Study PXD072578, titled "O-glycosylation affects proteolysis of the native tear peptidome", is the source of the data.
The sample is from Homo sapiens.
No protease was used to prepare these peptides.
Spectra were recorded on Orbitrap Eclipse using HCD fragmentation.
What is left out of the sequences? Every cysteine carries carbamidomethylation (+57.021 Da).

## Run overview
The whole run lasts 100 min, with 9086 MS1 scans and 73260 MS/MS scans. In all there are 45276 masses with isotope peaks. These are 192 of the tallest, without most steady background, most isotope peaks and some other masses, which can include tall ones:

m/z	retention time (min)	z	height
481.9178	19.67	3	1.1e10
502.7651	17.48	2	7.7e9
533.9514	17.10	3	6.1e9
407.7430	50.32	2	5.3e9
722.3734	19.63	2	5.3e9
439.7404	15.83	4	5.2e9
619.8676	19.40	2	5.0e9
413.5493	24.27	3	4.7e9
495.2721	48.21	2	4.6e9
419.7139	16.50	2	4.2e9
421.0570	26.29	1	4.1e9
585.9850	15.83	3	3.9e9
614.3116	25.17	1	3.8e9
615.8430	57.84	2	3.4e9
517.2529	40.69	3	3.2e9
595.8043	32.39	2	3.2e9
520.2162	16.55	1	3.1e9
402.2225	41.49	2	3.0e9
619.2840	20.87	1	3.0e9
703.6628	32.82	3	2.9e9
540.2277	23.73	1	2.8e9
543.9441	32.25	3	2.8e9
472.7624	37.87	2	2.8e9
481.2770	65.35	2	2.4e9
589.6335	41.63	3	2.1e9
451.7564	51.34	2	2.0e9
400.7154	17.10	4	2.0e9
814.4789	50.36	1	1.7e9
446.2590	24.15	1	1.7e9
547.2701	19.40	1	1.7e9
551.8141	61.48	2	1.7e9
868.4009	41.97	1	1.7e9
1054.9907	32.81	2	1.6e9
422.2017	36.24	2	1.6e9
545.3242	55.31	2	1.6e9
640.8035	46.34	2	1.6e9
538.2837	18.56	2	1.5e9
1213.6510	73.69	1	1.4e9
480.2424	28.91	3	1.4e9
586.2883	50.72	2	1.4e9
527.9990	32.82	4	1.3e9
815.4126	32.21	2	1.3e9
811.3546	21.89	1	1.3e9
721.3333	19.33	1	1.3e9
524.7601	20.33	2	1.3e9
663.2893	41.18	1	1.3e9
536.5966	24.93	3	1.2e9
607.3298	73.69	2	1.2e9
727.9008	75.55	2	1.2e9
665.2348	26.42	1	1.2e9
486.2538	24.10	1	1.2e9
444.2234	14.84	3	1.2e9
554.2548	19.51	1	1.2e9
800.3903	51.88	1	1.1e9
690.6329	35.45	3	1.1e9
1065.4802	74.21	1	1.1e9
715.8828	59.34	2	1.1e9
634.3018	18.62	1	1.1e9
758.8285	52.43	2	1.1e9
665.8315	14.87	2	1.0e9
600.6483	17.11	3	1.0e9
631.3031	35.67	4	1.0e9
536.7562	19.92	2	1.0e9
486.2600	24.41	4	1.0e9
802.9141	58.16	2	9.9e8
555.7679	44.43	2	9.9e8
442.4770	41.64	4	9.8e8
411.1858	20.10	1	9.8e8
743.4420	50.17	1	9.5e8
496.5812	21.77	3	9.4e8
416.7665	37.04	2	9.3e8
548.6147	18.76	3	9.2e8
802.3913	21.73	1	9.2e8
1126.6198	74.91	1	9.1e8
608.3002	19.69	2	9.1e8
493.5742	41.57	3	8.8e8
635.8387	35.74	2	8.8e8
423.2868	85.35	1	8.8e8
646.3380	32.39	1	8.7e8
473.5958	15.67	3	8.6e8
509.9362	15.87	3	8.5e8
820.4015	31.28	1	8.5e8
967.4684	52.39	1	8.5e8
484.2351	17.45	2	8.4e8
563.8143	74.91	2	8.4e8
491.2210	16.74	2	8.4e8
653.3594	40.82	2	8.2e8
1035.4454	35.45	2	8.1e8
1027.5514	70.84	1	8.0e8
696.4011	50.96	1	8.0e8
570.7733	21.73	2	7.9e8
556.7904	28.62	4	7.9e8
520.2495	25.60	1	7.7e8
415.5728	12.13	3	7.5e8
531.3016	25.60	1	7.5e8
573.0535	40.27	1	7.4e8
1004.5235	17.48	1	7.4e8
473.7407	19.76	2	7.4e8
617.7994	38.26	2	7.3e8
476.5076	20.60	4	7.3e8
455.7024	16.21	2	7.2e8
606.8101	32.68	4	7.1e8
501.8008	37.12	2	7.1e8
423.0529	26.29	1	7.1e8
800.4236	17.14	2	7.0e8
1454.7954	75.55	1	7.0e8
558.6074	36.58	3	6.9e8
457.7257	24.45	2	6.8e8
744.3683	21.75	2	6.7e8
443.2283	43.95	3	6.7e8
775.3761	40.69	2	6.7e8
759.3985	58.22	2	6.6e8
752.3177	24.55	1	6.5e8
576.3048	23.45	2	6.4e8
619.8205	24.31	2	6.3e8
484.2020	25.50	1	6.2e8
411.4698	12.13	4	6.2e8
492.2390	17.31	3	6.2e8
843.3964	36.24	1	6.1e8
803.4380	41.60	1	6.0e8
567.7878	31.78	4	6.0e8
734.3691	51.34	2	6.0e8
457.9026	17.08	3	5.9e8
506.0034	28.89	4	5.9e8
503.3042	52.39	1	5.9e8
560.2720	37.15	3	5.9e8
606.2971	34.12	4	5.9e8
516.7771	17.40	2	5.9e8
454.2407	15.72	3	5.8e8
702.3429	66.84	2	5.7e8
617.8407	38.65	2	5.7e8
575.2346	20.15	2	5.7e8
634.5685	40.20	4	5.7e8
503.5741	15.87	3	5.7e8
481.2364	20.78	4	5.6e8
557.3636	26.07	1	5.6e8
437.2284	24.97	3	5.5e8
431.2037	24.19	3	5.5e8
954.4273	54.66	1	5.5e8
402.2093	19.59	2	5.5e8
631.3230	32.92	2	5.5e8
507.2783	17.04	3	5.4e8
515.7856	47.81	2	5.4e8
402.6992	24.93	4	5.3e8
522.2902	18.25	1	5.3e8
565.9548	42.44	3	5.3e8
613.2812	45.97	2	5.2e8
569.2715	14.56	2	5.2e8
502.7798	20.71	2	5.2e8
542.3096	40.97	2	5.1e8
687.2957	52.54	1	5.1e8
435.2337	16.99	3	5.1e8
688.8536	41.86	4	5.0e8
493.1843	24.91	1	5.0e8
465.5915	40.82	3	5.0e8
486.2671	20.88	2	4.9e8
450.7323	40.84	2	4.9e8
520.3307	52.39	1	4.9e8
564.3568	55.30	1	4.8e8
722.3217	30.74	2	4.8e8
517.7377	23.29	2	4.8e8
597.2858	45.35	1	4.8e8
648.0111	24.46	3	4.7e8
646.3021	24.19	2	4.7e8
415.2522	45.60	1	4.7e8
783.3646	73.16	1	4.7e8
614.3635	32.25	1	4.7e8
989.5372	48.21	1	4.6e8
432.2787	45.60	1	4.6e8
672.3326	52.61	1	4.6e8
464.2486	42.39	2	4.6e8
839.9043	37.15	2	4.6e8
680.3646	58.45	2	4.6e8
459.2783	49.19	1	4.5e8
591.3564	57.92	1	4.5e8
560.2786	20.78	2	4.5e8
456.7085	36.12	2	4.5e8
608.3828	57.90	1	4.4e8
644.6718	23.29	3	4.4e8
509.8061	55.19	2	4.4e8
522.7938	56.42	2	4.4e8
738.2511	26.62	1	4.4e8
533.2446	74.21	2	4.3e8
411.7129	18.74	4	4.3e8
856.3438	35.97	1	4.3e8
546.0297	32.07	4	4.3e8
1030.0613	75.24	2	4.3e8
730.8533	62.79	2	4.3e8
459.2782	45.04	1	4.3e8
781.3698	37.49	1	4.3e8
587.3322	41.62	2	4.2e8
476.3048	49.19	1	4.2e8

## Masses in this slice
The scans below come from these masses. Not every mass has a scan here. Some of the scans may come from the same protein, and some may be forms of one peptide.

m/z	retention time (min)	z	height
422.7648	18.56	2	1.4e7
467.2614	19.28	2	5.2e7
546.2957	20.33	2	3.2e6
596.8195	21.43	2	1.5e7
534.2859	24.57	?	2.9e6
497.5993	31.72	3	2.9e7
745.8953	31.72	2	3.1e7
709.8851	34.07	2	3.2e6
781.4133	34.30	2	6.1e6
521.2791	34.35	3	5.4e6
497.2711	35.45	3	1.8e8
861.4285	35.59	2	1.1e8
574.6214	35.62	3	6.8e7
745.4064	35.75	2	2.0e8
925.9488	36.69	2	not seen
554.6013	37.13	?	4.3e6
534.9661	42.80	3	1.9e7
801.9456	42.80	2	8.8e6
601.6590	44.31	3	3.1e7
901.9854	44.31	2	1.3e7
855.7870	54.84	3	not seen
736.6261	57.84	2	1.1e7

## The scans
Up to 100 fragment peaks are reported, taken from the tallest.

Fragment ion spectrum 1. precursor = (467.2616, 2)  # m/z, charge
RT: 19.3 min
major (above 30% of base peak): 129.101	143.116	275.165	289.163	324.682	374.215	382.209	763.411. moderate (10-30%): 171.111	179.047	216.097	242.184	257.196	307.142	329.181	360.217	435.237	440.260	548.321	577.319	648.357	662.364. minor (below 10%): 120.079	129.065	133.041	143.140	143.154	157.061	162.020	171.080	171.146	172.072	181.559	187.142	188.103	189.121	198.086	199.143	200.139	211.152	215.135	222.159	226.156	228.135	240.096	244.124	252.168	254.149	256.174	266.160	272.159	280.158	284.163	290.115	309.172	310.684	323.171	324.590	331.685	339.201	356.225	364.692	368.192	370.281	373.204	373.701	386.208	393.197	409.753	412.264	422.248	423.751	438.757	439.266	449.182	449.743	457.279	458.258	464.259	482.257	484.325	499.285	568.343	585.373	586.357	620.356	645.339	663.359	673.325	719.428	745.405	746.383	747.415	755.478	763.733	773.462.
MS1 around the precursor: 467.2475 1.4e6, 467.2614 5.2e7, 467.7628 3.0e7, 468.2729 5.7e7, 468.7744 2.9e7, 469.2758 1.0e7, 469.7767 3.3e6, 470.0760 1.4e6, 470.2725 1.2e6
Peak identities: 179.047 [y1]; 307.142 [y2]; 435.237 [y3]; 548.321 [y4]; 662.364 [y5]; 331.685 [y5^2]; 763.411 [y6]; 382.209 [y6^2]; 438.757 [y7^2]; 171.111 [b2]; 272.159 [b3]; 386.208 [b4]; 499.285 [b5]; 755.478 [b7]; 290.115 [y2-17]; 645.339 [y5-17]; 323.171 [y5-17^2]; 745.405 [y6-18]; 746.383 [y6-17]; 373.204 [y6-18^2]; 373.701 [y6-17^2]; 254.149 [b3-18]; 368.192 [b4-18]; 482.257 [b5-17]; 143.116 [a2]; 458.258 [prec-18^2]; 329.181 [ITN internal]; 356.225 [NLK internal]; 370.281 [LKK internal]; 457.279 [TNLK internal]; 484.325 [NLKK internal]; 133.041 [immonium C(cam)]
Suggested sequence: GITNLKKC, confident
Source protein: Lactotransferrin (LTF, P02788)

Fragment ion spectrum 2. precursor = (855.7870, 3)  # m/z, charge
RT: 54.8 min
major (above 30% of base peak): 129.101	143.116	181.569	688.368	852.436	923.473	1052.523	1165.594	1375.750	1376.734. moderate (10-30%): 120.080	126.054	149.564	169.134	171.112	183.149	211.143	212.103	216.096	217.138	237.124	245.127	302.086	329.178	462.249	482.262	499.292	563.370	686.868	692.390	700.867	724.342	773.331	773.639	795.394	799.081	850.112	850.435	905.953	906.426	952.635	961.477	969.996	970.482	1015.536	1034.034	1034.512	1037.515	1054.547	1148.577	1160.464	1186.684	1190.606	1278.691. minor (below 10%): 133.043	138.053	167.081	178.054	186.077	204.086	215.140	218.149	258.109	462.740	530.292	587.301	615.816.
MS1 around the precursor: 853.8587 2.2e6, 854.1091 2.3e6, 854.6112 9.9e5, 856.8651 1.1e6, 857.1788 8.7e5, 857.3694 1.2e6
Peak identities: 563.370 [y4]; 852.436 [y6]; 923.473 [y7]; 462.249 [y7^2]; 1052.523 [y8]; 1165.594 [y9]; 1278.691 [y10]; 1375.750 [y11]; 688.368 [y11^2]; 905.953 [y15^2]; 969.996 [y16^2]; 1034.034 [y17^2]; 171.112 [b2]; 499.292 [b5]; 1190.606 [b11]; 129.101 [y1-18]; 1034.512 [y8-18]; 1148.577 [y9-17]; 961.477 [y16-17^2]; 482.262 [b5-17]; 587.301 [b11-17^2]; 143.116 [a2]; 850.112 [prec-17^3]; 183.149 [PL-28 internal]; 211.143 [PL internal]; 215.140 [IT internal]; 216.096 [TN internal]; 120.080 [immonium F]; 133.043 [immonium C(cam)]
Suggested sequence: GITNLKKCSTSPLLEACEFLRK, confident
Source protein: Lactotransferrin (LTF, P02788)

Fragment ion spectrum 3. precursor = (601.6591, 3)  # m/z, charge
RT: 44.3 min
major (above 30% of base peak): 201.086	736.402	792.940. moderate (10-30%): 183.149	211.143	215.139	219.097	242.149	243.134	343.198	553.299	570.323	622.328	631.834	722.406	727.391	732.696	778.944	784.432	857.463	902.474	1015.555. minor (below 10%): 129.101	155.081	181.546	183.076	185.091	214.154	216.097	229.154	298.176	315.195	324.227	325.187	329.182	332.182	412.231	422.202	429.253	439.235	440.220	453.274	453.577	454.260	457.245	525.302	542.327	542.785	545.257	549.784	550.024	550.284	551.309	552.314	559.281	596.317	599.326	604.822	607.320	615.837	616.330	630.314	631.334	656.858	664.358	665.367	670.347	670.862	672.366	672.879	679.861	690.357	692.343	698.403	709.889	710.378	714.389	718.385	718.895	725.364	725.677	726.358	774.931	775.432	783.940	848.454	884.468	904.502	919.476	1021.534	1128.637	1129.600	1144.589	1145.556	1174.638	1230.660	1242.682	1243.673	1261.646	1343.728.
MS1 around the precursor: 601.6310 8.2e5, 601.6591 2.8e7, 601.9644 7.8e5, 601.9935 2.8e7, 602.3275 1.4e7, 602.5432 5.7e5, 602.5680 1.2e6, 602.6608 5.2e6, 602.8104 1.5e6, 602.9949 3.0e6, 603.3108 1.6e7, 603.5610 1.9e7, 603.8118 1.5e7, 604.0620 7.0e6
Peak identities: 219.097 [y2]; 332.182 [y3]; 542.327 [y5]; 242.149 [b3]; 343.198 [b4]; 457.245 [b5]; 570.323 [b6]; 1174.638 [b11]; 1261.646 [b12]; 631.334 [b12^2]; 679.861 [b13^2]; 736.402 [b14^2]; 792.940 [b15^2]; 857.463 [b16^2]; 201.086 [y2-18]; 665.367 [y12-17^2]; 325.187 [b4-18]; 439.235 [b5-18]; 440.220 [b5-17]; 552.314 [b6-18]; 553.299 [b6-17]; 622.328 [b12-18^2]; 670.862 [b13-18^2]; 727.391 [b14-18^2]; 783.940 [b15-18^2]; 784.432 [b15-17^2]; 848.454 [b16-18^2]; 214.154 [a3]; 183.149 [PL-28 internal]; 185.091 [SP internal]; 211.143 [PL internal]; 215.139 [IT internal]; 216.097 [TN internal]; 243.134 [LE internal]; 298.176 [SPL internal]; 324.227 [PLL internal]; 329.182 [ITN internal]; 453.274 [PLLE internal]; 631.834 [b12^2 M+1]
Suggested sequence: AGITNLKKCSTSPLLEA, confident
Source protein: Lactotransferrin (LTF, P02788)

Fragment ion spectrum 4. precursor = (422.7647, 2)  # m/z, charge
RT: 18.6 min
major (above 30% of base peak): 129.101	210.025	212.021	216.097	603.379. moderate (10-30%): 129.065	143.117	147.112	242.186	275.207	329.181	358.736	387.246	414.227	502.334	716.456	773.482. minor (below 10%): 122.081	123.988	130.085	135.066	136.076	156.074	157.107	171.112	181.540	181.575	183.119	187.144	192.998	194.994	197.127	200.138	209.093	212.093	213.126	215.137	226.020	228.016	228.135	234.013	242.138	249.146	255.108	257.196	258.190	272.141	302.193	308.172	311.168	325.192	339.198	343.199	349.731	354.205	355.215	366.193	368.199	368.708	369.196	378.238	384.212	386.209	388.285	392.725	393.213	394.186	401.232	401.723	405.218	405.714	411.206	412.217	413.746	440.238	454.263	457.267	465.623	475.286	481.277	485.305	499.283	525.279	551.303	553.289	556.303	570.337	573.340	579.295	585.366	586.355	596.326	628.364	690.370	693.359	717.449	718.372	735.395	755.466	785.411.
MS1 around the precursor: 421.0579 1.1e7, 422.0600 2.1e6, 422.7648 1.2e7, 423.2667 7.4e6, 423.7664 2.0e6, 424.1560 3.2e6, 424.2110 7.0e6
Peak identities: 147.112 [y1]; 275.207 [y2]; 388.285 [y3]; 502.334 [y4]; 603.379 [y5]; 302.193 [y5^2]; 716.456 [y6]; 358.736 [y6^2]; 773.482 [y7]; 387.246 [y7^2]; 129.065 [b2]; 343.199 [b4]; 129.101 [y1-18]; 130.085 [y1-17]; 257.196 [y2-18]; 485.305 [y4-17]; 585.366 [y5-18]; 586.355 [y5-17]; 349.731 [y6-18^2]; 755.466 [y7-18]; 378.238 [y7-18^2]; 553.289 [b6-17]; 311.168 [ITN-18 internal]; 329.181 [ITN internal]
Suggested sequence: AGITNLKK, confident
Source protein: Lactotransferrin (LTF, P02788)

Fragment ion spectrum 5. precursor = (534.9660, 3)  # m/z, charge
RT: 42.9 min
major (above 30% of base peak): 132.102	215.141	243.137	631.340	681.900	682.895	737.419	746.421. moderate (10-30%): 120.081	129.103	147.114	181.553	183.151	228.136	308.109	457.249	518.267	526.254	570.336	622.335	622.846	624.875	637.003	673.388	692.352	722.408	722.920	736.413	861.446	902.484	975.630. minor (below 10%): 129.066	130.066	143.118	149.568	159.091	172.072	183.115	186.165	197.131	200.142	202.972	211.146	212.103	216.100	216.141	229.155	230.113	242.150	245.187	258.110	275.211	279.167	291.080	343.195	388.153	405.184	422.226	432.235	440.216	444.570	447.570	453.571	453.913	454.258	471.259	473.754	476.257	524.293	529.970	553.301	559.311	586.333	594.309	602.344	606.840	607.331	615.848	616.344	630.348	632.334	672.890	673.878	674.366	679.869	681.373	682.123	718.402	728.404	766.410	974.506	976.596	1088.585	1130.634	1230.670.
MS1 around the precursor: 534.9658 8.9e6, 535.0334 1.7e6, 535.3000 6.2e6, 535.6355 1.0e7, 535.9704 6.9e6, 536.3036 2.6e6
Compared with scan 3, the neutral mass is about 200.08 Da lighter. Shared peaks include that scan's b3, b4, b5, b6, b12^2, b13^2 and b14^2. Shifted by that mass: scan 3's y3 to 132.102 (y1 here).
Peak identities: 132.102 [y1]; 245.187 [y2]; 681.373 [y12^2]; 129.066 [b2]; 242.150 [b3]; 343.195 [b4]; 457.249 [b5]; 570.336 [b6]; 631.340 [b12^2]; 679.869 [b13^2]; 736.413 [b14^2]; 440.216 [b5-17]; 553.301 [b6-17]; 622.335 [b12-18^2]
Suggested sequence: AGITNLKKCSTSPLL, confident
Source protein: Lactotransferrin (LTF, P02788)

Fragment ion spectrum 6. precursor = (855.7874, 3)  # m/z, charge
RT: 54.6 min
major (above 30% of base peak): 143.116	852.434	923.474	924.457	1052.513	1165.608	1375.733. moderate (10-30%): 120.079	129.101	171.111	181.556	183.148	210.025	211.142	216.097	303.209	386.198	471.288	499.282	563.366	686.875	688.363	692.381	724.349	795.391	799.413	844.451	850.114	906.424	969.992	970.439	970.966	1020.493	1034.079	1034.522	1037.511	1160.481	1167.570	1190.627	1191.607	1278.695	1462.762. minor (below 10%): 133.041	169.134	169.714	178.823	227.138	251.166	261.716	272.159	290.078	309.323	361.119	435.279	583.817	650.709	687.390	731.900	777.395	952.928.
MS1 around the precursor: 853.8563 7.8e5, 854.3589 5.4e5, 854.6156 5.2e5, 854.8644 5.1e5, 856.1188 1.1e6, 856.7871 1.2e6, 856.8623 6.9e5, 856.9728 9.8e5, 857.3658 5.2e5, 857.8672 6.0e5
Same precursor as scan 2 and at about the same time. Shared peaks include scan 2's y6, y7, y8, y9, y10, y11, y11^2 and y16^2.
Peak identities: 303.209 [y2]; 563.366 [y4]; 852.434 [y6]; 923.474 [y7]; 1052.513 [y8]; 1165.608 [y9]; 1278.695 [y10]; 1375.733 [y11]; 688.363 [y11^2]; 1462.762 [y12]; 731.900 [y12^2]; 969.992 [y16^2]; 171.111 [b2]; 272.159 [b3]; 386.198 [b4]; 499.282 [b5]; 1190.627 [b11]; 129.101 [y1-18]; 1034.522 [y8-18]; 692.381 [b13-17^2]; 143.116 [a2]; 471.288 [a5]; 850.114 [prec-17^3]; 183.148 [PL-28 internal]; 211.142 [PL internal]; 216.097 [TN internal]; 290.078 [CE internal]; 361.119 [EAC internal]; 120.079 [immonium F]; 133.041 [immonium C(cam)]
Suggested sequence: GITNLKKCSTSPLLEACEFLRK, confident
Source protein: Lactotransferrin (LTF, P02788)

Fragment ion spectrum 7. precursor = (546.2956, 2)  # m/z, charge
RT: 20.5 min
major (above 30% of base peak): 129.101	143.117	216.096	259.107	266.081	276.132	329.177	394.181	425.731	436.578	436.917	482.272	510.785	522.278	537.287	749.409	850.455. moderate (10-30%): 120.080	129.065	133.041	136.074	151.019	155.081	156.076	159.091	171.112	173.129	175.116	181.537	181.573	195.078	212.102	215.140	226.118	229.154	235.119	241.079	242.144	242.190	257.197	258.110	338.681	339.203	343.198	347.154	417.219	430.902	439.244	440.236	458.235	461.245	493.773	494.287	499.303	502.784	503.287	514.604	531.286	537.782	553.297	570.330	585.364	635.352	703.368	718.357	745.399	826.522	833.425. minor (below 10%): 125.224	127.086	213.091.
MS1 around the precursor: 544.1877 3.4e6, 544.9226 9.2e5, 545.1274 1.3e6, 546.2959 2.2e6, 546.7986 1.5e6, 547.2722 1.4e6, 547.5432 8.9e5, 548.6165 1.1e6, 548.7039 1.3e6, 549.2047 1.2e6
Against scan 4, the neutral mass is about 247.06 Da heavier. Shared peaks include that scan's b2 and b4. Shifted by that mass: that scan's y1 to 394.181 (y3 here), y2 to 522.278 (y4 here), y3 to 635.352 (y5 here), y4 to 749.409 (y6 here), y5 to 850.455 (y7 here).
Peak identities: 266.081 [y2]; 394.181 [y3]; 522.278 [y4]; 635.352 [y5]; 749.409 [y6]; 850.455 [y7]; 425.731 [y7^2]; 482.272 [y8^2]; 510.785 [y9^2]; 129.065 [b2]; 343.198 [b4]; 570.330 [b6]; 826.522 [b8]; 493.773 [b9^2]; 833.425 [y7-17]; 417.219 [y7-17^2]; 553.297 [b6-17]; 537.287 [prec-18^2]; 537.782 [prec-17^2]
Suggested sequence: AGITNLKKCS, confident
Source protein: Lactotransferrin (LTF, P02788)

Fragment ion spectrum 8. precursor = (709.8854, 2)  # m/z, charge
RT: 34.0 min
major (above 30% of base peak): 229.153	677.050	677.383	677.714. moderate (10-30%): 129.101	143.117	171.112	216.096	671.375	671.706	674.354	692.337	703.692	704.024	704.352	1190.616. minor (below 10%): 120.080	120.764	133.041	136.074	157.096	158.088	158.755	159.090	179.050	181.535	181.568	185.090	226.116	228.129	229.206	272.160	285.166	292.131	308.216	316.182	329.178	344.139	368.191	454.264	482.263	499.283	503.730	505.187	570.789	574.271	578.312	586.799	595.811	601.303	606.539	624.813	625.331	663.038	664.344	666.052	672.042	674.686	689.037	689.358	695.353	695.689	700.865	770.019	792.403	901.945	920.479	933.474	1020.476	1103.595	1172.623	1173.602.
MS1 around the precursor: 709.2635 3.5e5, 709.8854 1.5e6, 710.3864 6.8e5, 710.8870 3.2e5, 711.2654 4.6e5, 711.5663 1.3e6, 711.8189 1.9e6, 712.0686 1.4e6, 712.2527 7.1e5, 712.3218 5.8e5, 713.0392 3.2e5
Relative to scan 1, this peptide measures about 485.25 Da heavier. The peaks in common include that scan's b2, b3 and b5. Moved by the same mass: scan 1's y2 to 792.403 (y7 here), y3 to 920.479 (y8 here).
Peak identities: 229.153 [y2]; 316.182 [y3]; 792.403 [y7]; 920.479 [y8]; 171.112 [b2]; 272.160 [b3]; 499.283 [b5]; 1103.595 [b10]; 1190.616 [b11]; 595.811 [b11^2]; 368.191 [b4-18]; 482.263 [b5-17]; 1172.623 [b11-18]; 1173.602 [b11-17]; 586.799 [b11-18^2]; 143.117 [a2]; 329.178 [ITN internal]; 133.041 [immonium C(cam)]
Suggested sequence: GITNLKKCSTSPL, confident
Source protein: Lactotransferrin (LTF, P02788)

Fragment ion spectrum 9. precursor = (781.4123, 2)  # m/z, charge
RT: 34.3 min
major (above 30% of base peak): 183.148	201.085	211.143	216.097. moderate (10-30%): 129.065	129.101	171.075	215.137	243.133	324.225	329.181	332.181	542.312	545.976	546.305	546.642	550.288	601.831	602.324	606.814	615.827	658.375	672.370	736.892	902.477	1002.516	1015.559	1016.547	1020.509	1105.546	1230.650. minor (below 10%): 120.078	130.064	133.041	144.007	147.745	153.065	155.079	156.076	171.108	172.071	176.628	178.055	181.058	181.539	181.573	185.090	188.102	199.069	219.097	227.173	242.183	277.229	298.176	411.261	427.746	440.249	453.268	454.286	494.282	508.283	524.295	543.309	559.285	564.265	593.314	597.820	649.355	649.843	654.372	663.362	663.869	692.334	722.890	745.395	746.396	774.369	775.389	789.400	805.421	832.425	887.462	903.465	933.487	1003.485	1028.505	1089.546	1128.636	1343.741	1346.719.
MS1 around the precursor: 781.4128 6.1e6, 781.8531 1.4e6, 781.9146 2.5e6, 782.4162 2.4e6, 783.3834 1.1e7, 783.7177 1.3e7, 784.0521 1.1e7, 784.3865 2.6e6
Relative to scan 3, the neutral mass is about 241.15 Da lighter. The peaks in common include scan 3's y2 and y3. Moved by the same mass, divided by the ion's charge: that scan's b5 to 216.097 (b2 here), b6 to 329.181 (b3 here), b11 to 933.487 (b8 here), b12 to 1020.509 (b9 here), b13^2 to 559.285 (b10^2 here).
Peak identities: 219.097 [y2]; 332.181 [y3]; 542.312 [y5]; 1105.546 [y10]; 1346.719 [y12]; 216.097 [b2]; 329.181 [b3]; 745.395 [b6]; 832.425 [b7]; 933.487 [b8]; 1020.509 [b9]; 559.285 [b10^2]; 1230.650 [b11]; 615.827 [b11^2]; 1343.741 [b12]; 672.370 [b12^2]; 736.892 [b13^2]; 201.085 [y2-18]; 199.069 [b2-17]; 440.249 [b4-17]; 1002.516 [b9-18]; 1003.485 [b9-17]; 550.288 [b10-18^2]; 606.814 [b11-18^2]; 663.362 [b12-18^2]; 188.102 [a2]; 183.148 [PL-28 internal]; 185.090 [SP internal]; 211.143 [PL internal]; 215.137 [LE-28 internal]; 227.173 [LL internal]; 242.183 [LK internal]; 243.133 [LE internal]; 298.176 [SPL internal]; 324.225 [PLL internal]; 411.261 [SPLL internal]; 453.268 [PLLE internal]; 133.041 [immonium C(cam)]; 663.869 [b12-18^2 M+1]
Suggested sequence: TNLKKCSTSPLLEA, confident
Source protein: Lactotransferrin (LTF, P02788)

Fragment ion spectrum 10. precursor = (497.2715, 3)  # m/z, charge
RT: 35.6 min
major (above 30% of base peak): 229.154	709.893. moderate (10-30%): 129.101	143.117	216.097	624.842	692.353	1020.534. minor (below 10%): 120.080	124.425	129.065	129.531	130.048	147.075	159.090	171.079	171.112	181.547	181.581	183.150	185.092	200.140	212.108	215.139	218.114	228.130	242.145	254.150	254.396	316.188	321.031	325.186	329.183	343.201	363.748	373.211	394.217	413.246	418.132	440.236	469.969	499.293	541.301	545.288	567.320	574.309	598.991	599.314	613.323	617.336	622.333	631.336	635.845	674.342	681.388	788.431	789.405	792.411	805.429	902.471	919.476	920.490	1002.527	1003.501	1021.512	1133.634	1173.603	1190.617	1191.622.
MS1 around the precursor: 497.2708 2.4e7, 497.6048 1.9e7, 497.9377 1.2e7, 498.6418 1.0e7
Compared with scan 8, this peptide measures about 71.04 Da heavier. Recurring here: that scan's y2, y3, y7 and y8. Shifted by that mass, divided by the ion's charge: that scan's b2 to 242.145 (b3 here), b3 to 343.201 (b4 here), b11^2 to 631.336 (b12^2 here).
Peak identities: 229.154 [y2]; 316.188 [y3]; 792.411 [y7]; 920.490 [y8]; 574.309 [y10^2]; 624.842 [y11^2]; 681.388 [y12^2]; 709.893 [y13^2]; 129.065 [b2]; 242.145 [b3]; 343.201 [b4]; 631.336 [b12^2]; 902.471 [y8-18]; 325.186 [b4-18]; 622.333 [b12-18^2]; 171.112 [GI internal]; 185.092 [SP internal]; 215.139 [IT internal]; 216.097 [TN internal]; 329.183 [ITN internal]
Suggested sequence: AGITNLKKCSTSPL, confident
Source protein: Lactotransferrin (LTF, P02788)

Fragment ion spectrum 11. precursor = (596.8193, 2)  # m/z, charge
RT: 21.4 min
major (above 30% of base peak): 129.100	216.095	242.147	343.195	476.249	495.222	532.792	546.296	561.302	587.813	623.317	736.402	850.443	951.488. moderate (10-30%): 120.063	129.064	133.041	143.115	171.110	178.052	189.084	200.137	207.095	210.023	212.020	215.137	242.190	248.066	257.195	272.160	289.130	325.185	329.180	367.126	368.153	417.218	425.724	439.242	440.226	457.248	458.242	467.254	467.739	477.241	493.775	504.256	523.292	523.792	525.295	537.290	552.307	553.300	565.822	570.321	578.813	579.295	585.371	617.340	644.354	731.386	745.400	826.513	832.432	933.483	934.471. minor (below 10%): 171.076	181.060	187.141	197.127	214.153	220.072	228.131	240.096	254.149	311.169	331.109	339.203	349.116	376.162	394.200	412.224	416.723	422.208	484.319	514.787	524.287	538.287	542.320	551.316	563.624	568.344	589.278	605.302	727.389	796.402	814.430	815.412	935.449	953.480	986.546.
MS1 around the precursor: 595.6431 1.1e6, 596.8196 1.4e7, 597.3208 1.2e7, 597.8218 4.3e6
Against scan 7, this peptide measures about 101.05 Da heavier. Recurring here: that scan's b2, b4, b6, b8 and b9^2. Shifted by that mass: that scan's y2 to 367.126 (y3 here), y3 to 495.222 (y4 here), y4 to 623.317 (y5 here), y5 to 736.402 (y6 here), y6 to 850.443 (y7 here).
Peak identities: 120.063 [y1]; 207.095 [y2]; 367.126 [y3]; 495.222 [y4]; 623.317 [y5]; 736.402 [y6]; 850.443 [y7]; 425.724 [y7^2]; 951.488 [y8]; 476.249 [y8^2]; 532.792 [y9^2]; 561.302 [y10^2]; 129.064 [b2]; 242.147 [b3]; 343.195 [b4]; 570.321 [b6]; 826.513 [b8]; 986.546 [b9]; 493.775 [b9^2]; 537.290 [b10^2]; 189.084 [y2-18]; 349.116 [y3-18]; 605.302 [y5-18]; 832.432 [y7-18]; 416.723 [y7-18^2]; 417.218 [y7-17^2]; 933.483 [y8-18]; 934.471 [y8-17]; 467.739 [y8-17^2]; 523.792 [y9-18^2]; 325.185 [b4-18]; 552.307 [b6-18]; 553.300 [b6-17]; 214.153 [a3]; 587.813 [prec-18^2]; 197.127 [IT-18 internal]; 215.137 [IT internal]; 216.095 [TN internal]; 254.149 [GIT-18 internal]; 257.195 [KK internal]; 272.160 [GIT internal]; 289.130 [KC internal]; 311.169 [ITN-18 internal]; 329.180 [ITN internal]; 376.162 [KCS internal]; 484.319 [NLKK internal]; 504.256 [KKCS internal]; 133.041 [immonium C(cam)]
Suggested sequence: AGITNLKKCST, confident
Source protein: Lactotransferrin (LTF, P02788)

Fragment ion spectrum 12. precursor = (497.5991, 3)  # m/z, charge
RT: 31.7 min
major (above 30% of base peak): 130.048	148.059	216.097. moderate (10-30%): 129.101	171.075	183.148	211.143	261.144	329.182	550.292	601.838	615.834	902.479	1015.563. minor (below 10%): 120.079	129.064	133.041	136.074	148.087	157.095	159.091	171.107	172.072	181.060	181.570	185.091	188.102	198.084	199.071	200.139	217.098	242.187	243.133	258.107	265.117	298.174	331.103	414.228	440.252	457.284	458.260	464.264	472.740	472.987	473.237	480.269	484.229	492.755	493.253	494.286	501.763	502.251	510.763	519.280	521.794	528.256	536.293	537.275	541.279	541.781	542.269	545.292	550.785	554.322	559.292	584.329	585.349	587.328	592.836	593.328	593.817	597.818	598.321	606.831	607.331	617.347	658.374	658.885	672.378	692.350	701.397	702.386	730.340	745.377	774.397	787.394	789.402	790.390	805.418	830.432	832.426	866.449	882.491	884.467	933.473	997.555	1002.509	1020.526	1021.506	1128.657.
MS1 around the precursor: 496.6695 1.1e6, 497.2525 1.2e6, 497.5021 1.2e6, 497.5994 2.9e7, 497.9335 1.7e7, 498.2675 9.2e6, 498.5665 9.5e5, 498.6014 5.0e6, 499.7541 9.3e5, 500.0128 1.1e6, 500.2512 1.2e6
Relative to scan 9, this peptide measures about 71.03 Da lighter. Recurring here: that scan's b2, b3, b7, b8, b9, b10^2, b11^2 and b12^2. Shifted by that mass: that scan's y2 to 148.059 (y1 here), y3 to 261.144 (y2 here).
Peak identities: 148.059 [y1]; 261.144 [y2]; 216.097 [b2]; 329.182 [b3]; 457.284 [b4]; 832.426 [b7]; 933.473 [b8]; 1020.526 [b9]; 510.763 [b9^2]; 559.292 [b10^2]; 615.834 [b11^2]; 672.378 [b12^2]; 130.048 [y1-18]; 243.133 [y2-18]; 198.084 [b2-18]; 199.071 [b2-17]; 440.252 [b4-17]; 1002.509 [b9-18]; 501.763 [b9-18^2]; 502.251 [b9-17^2]; 550.292 [b10-18^2]; 550.785 [b10-17^2]; 606.831 [b11-18^2]; 188.102 [a2]; 183.148 [PL-28 internal]; 185.091 [SP internal]; 211.143 [PL internal]; 242.187 [LK internal]; 298.174 [SPL internal]; 607.331 [b11-18^2 M+1]
Suggested sequence: TNLKKCSTSPLLE, confident
Source protein: Lactotransferrin (LTF, P02788)

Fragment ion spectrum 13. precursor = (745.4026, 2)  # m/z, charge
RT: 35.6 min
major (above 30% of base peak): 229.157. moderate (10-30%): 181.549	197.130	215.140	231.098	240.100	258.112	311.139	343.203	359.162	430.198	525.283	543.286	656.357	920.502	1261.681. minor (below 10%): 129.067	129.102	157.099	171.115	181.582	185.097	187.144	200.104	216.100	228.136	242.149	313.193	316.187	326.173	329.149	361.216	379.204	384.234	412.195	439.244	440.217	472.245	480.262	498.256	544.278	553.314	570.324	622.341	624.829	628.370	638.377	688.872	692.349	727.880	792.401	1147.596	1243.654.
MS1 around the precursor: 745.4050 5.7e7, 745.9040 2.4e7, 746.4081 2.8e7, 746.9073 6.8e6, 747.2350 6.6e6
Same neutral mass as scan 10, at another charge and at about the same time. The peaks in common include scan 10's b2, b3, b4, y2, y3, y7, y8 and y11^2.
Peak identities: 229.157 [y2]; 316.187 [y3]; 792.401 [y7]; 920.502 [y8]; 1147.596 [y10]; 624.829 [y11^2]; 129.067 [b2]; 242.149 [b3]; 343.203 [b4]; 570.324 [b6]; 1261.681 [b12]; 440.217 [b5-17]; 1243.654 [b12-18]; 622.341 [b12-18^2]
Suggested sequence: AGITNLKKCSTSPL, confident
Source protein: Lactotransferrin (LTF, P02788)

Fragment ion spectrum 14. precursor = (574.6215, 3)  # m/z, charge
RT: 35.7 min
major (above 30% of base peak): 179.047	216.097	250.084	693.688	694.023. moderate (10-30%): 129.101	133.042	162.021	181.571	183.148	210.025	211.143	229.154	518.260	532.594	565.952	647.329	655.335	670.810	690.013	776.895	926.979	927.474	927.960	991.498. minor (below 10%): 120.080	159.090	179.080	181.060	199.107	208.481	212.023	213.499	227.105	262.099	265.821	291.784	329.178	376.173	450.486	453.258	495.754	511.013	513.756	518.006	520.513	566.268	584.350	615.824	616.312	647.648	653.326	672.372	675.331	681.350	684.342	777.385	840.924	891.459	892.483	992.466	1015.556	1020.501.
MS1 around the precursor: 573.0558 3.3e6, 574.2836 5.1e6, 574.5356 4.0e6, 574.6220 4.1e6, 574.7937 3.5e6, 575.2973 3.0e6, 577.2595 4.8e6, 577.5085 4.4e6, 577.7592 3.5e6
Against scan 9, this peptide measures about 160.03 Da heavier. Shared peaks include scan 9's b2, b3, b9, b11^2 and b12^2.
Peak identities: 179.047 [y1]; 250.084 [y2]; 216.097 [b2]; 329.178 [b3]; 1020.501 [b9]; 615.824 [b11^2]; 672.372 [b12^2]; 684.342 [y6-18]; 133.042 [immonium C(cam)]
Suggested sequence: TNLKKCSTSPLLEAC, confident
Source protein: Lactotransferrin (LTF, P02788)

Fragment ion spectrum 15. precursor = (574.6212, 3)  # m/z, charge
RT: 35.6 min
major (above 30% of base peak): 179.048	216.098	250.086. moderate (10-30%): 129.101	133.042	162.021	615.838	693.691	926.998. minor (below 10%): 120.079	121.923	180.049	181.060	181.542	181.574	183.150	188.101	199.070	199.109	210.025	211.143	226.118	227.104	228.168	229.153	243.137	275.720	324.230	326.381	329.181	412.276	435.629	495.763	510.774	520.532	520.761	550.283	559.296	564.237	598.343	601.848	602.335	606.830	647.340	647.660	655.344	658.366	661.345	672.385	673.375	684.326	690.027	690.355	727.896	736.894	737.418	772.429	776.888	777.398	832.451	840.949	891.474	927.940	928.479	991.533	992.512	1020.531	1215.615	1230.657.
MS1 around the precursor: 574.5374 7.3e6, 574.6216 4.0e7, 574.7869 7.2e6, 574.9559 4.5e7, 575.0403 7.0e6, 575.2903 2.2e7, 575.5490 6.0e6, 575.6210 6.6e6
The same precursor as scan 14 and at about the same time. Shared peaks include scan 14's b2, b3, b11^2, y1 and y2.
Peak identities: 179.048 [y1]; 250.086 [y2]; 216.098 [b2]; 329.181 [b3]; 832.451 [b7]; 1020.531 [b9]; 559.296 [b10^2]; 1230.657 [b11]; 615.838 [b11^2]; 736.894 [b13^2]; 684.326 [y6-18]; 199.070 [b2-17]; 550.283 [b10-18^2]; 606.830 [b11-18^2]; 727.896 [b13-18^2]; 188.101 [a2]; 183.150 [PL-28 internal]; 211.143 [PL internal]; 243.137 [LE internal]; 324.230 [PLL internal]; 133.042 [immonium C(cam)]; 180.049 [y1 M+1]
Suggested sequence: TNLKKCSTSPLLEAC, confident
Source protein: Lactotransferrin (LTF, P02788)

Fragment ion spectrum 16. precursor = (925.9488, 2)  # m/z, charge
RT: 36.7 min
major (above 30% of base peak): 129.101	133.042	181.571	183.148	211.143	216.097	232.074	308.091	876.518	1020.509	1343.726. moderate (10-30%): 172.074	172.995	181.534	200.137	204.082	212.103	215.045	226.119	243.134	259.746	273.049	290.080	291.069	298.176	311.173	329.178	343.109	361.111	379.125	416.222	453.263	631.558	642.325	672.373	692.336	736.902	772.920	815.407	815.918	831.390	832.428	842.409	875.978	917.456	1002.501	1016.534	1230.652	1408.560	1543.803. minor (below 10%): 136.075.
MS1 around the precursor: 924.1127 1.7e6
Against scan 14, this peptide measures about 129.04 Da heavier. Shared peaks include that scan's b2, b3, b9 and b12^2. Moved by the same mass: that scan's y1 to 308.091 (y2 here), y2 to 379.125 (y3 here).
Peak identities: 308.091 [y2]; 379.125 [y3]; 831.390 [y7]; 216.097 [b2]; 329.178 [b3]; 832.428 [b7]; 1020.509 [b9]; 1230.652 [b11]; 1343.726 [b12]; 672.373 [b12^2]; 736.902 [b13^2]; 1543.803 [b14]; 290.080 [y2-18]; 361.111 [y3-18]; 311.173 [b3-18]; 815.407 [b7-17]; 1002.501 [b9-18]; 917.456 [prec-17^2]; 183.148 [PL-28 internal]; 211.143 [PL internal]; 232.074 [AC internal]; 243.134 [LE internal]; 298.176 [SPL internal]; 133.042 [immonium C(cam)]
Suggested sequence: TNLKKCSTSPLLEACE, confident
Source protein: Lactotransferrin (LTF, P02788)

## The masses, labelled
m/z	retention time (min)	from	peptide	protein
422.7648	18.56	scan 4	AGITNLKK	LTF
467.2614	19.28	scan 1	GITNLKKC	LTF
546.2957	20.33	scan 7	AGITNLKKCS	LTF
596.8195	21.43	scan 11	AGITNLKKCST	LTF
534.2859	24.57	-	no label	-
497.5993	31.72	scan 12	TNLKKCSTSPLLE	LTF
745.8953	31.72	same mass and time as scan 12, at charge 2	TNLKKCSTSPLLE	LTF
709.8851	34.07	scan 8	GITNLKKCSTSPL	LTF
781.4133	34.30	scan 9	TNLKKCSTSPLLEA	LTF
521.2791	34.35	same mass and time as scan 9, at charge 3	TNLKKCSTSPLLEA	LTF
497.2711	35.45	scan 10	AGITNLKKCSTSPL	LTF
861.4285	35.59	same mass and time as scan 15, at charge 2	TNLKKCSTSPLLEAC	LTF
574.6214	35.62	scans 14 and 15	TNLKKCSTSPLLEAC	LTF
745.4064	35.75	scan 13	AGITNLKKCSTSPL	LTF
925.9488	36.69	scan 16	TNLKKCSTSPLLEACE	LTF
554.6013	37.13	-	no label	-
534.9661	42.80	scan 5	AGITNLKKCSTSPLL	LTF
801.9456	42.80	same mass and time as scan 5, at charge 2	AGITNLKKCSTSPLL	LTF
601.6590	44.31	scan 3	AGITNLKKCSTSPLLEA	LTF
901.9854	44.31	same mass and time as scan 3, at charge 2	AGITNLKKCSTSPLLEA	LTF
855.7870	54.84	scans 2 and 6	GITNLKKCSTSPLLEACEFLRK	LTF
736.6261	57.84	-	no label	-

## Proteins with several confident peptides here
- Scans 1, 2, 3, 4, 5, 6, 7, 8, 9, 10, 11, 12, 13, 14, 15 and 16: 13 peptides of Lactotransferrin (LTF, P02788). These scans cover residues 688-710 of its 710 residues.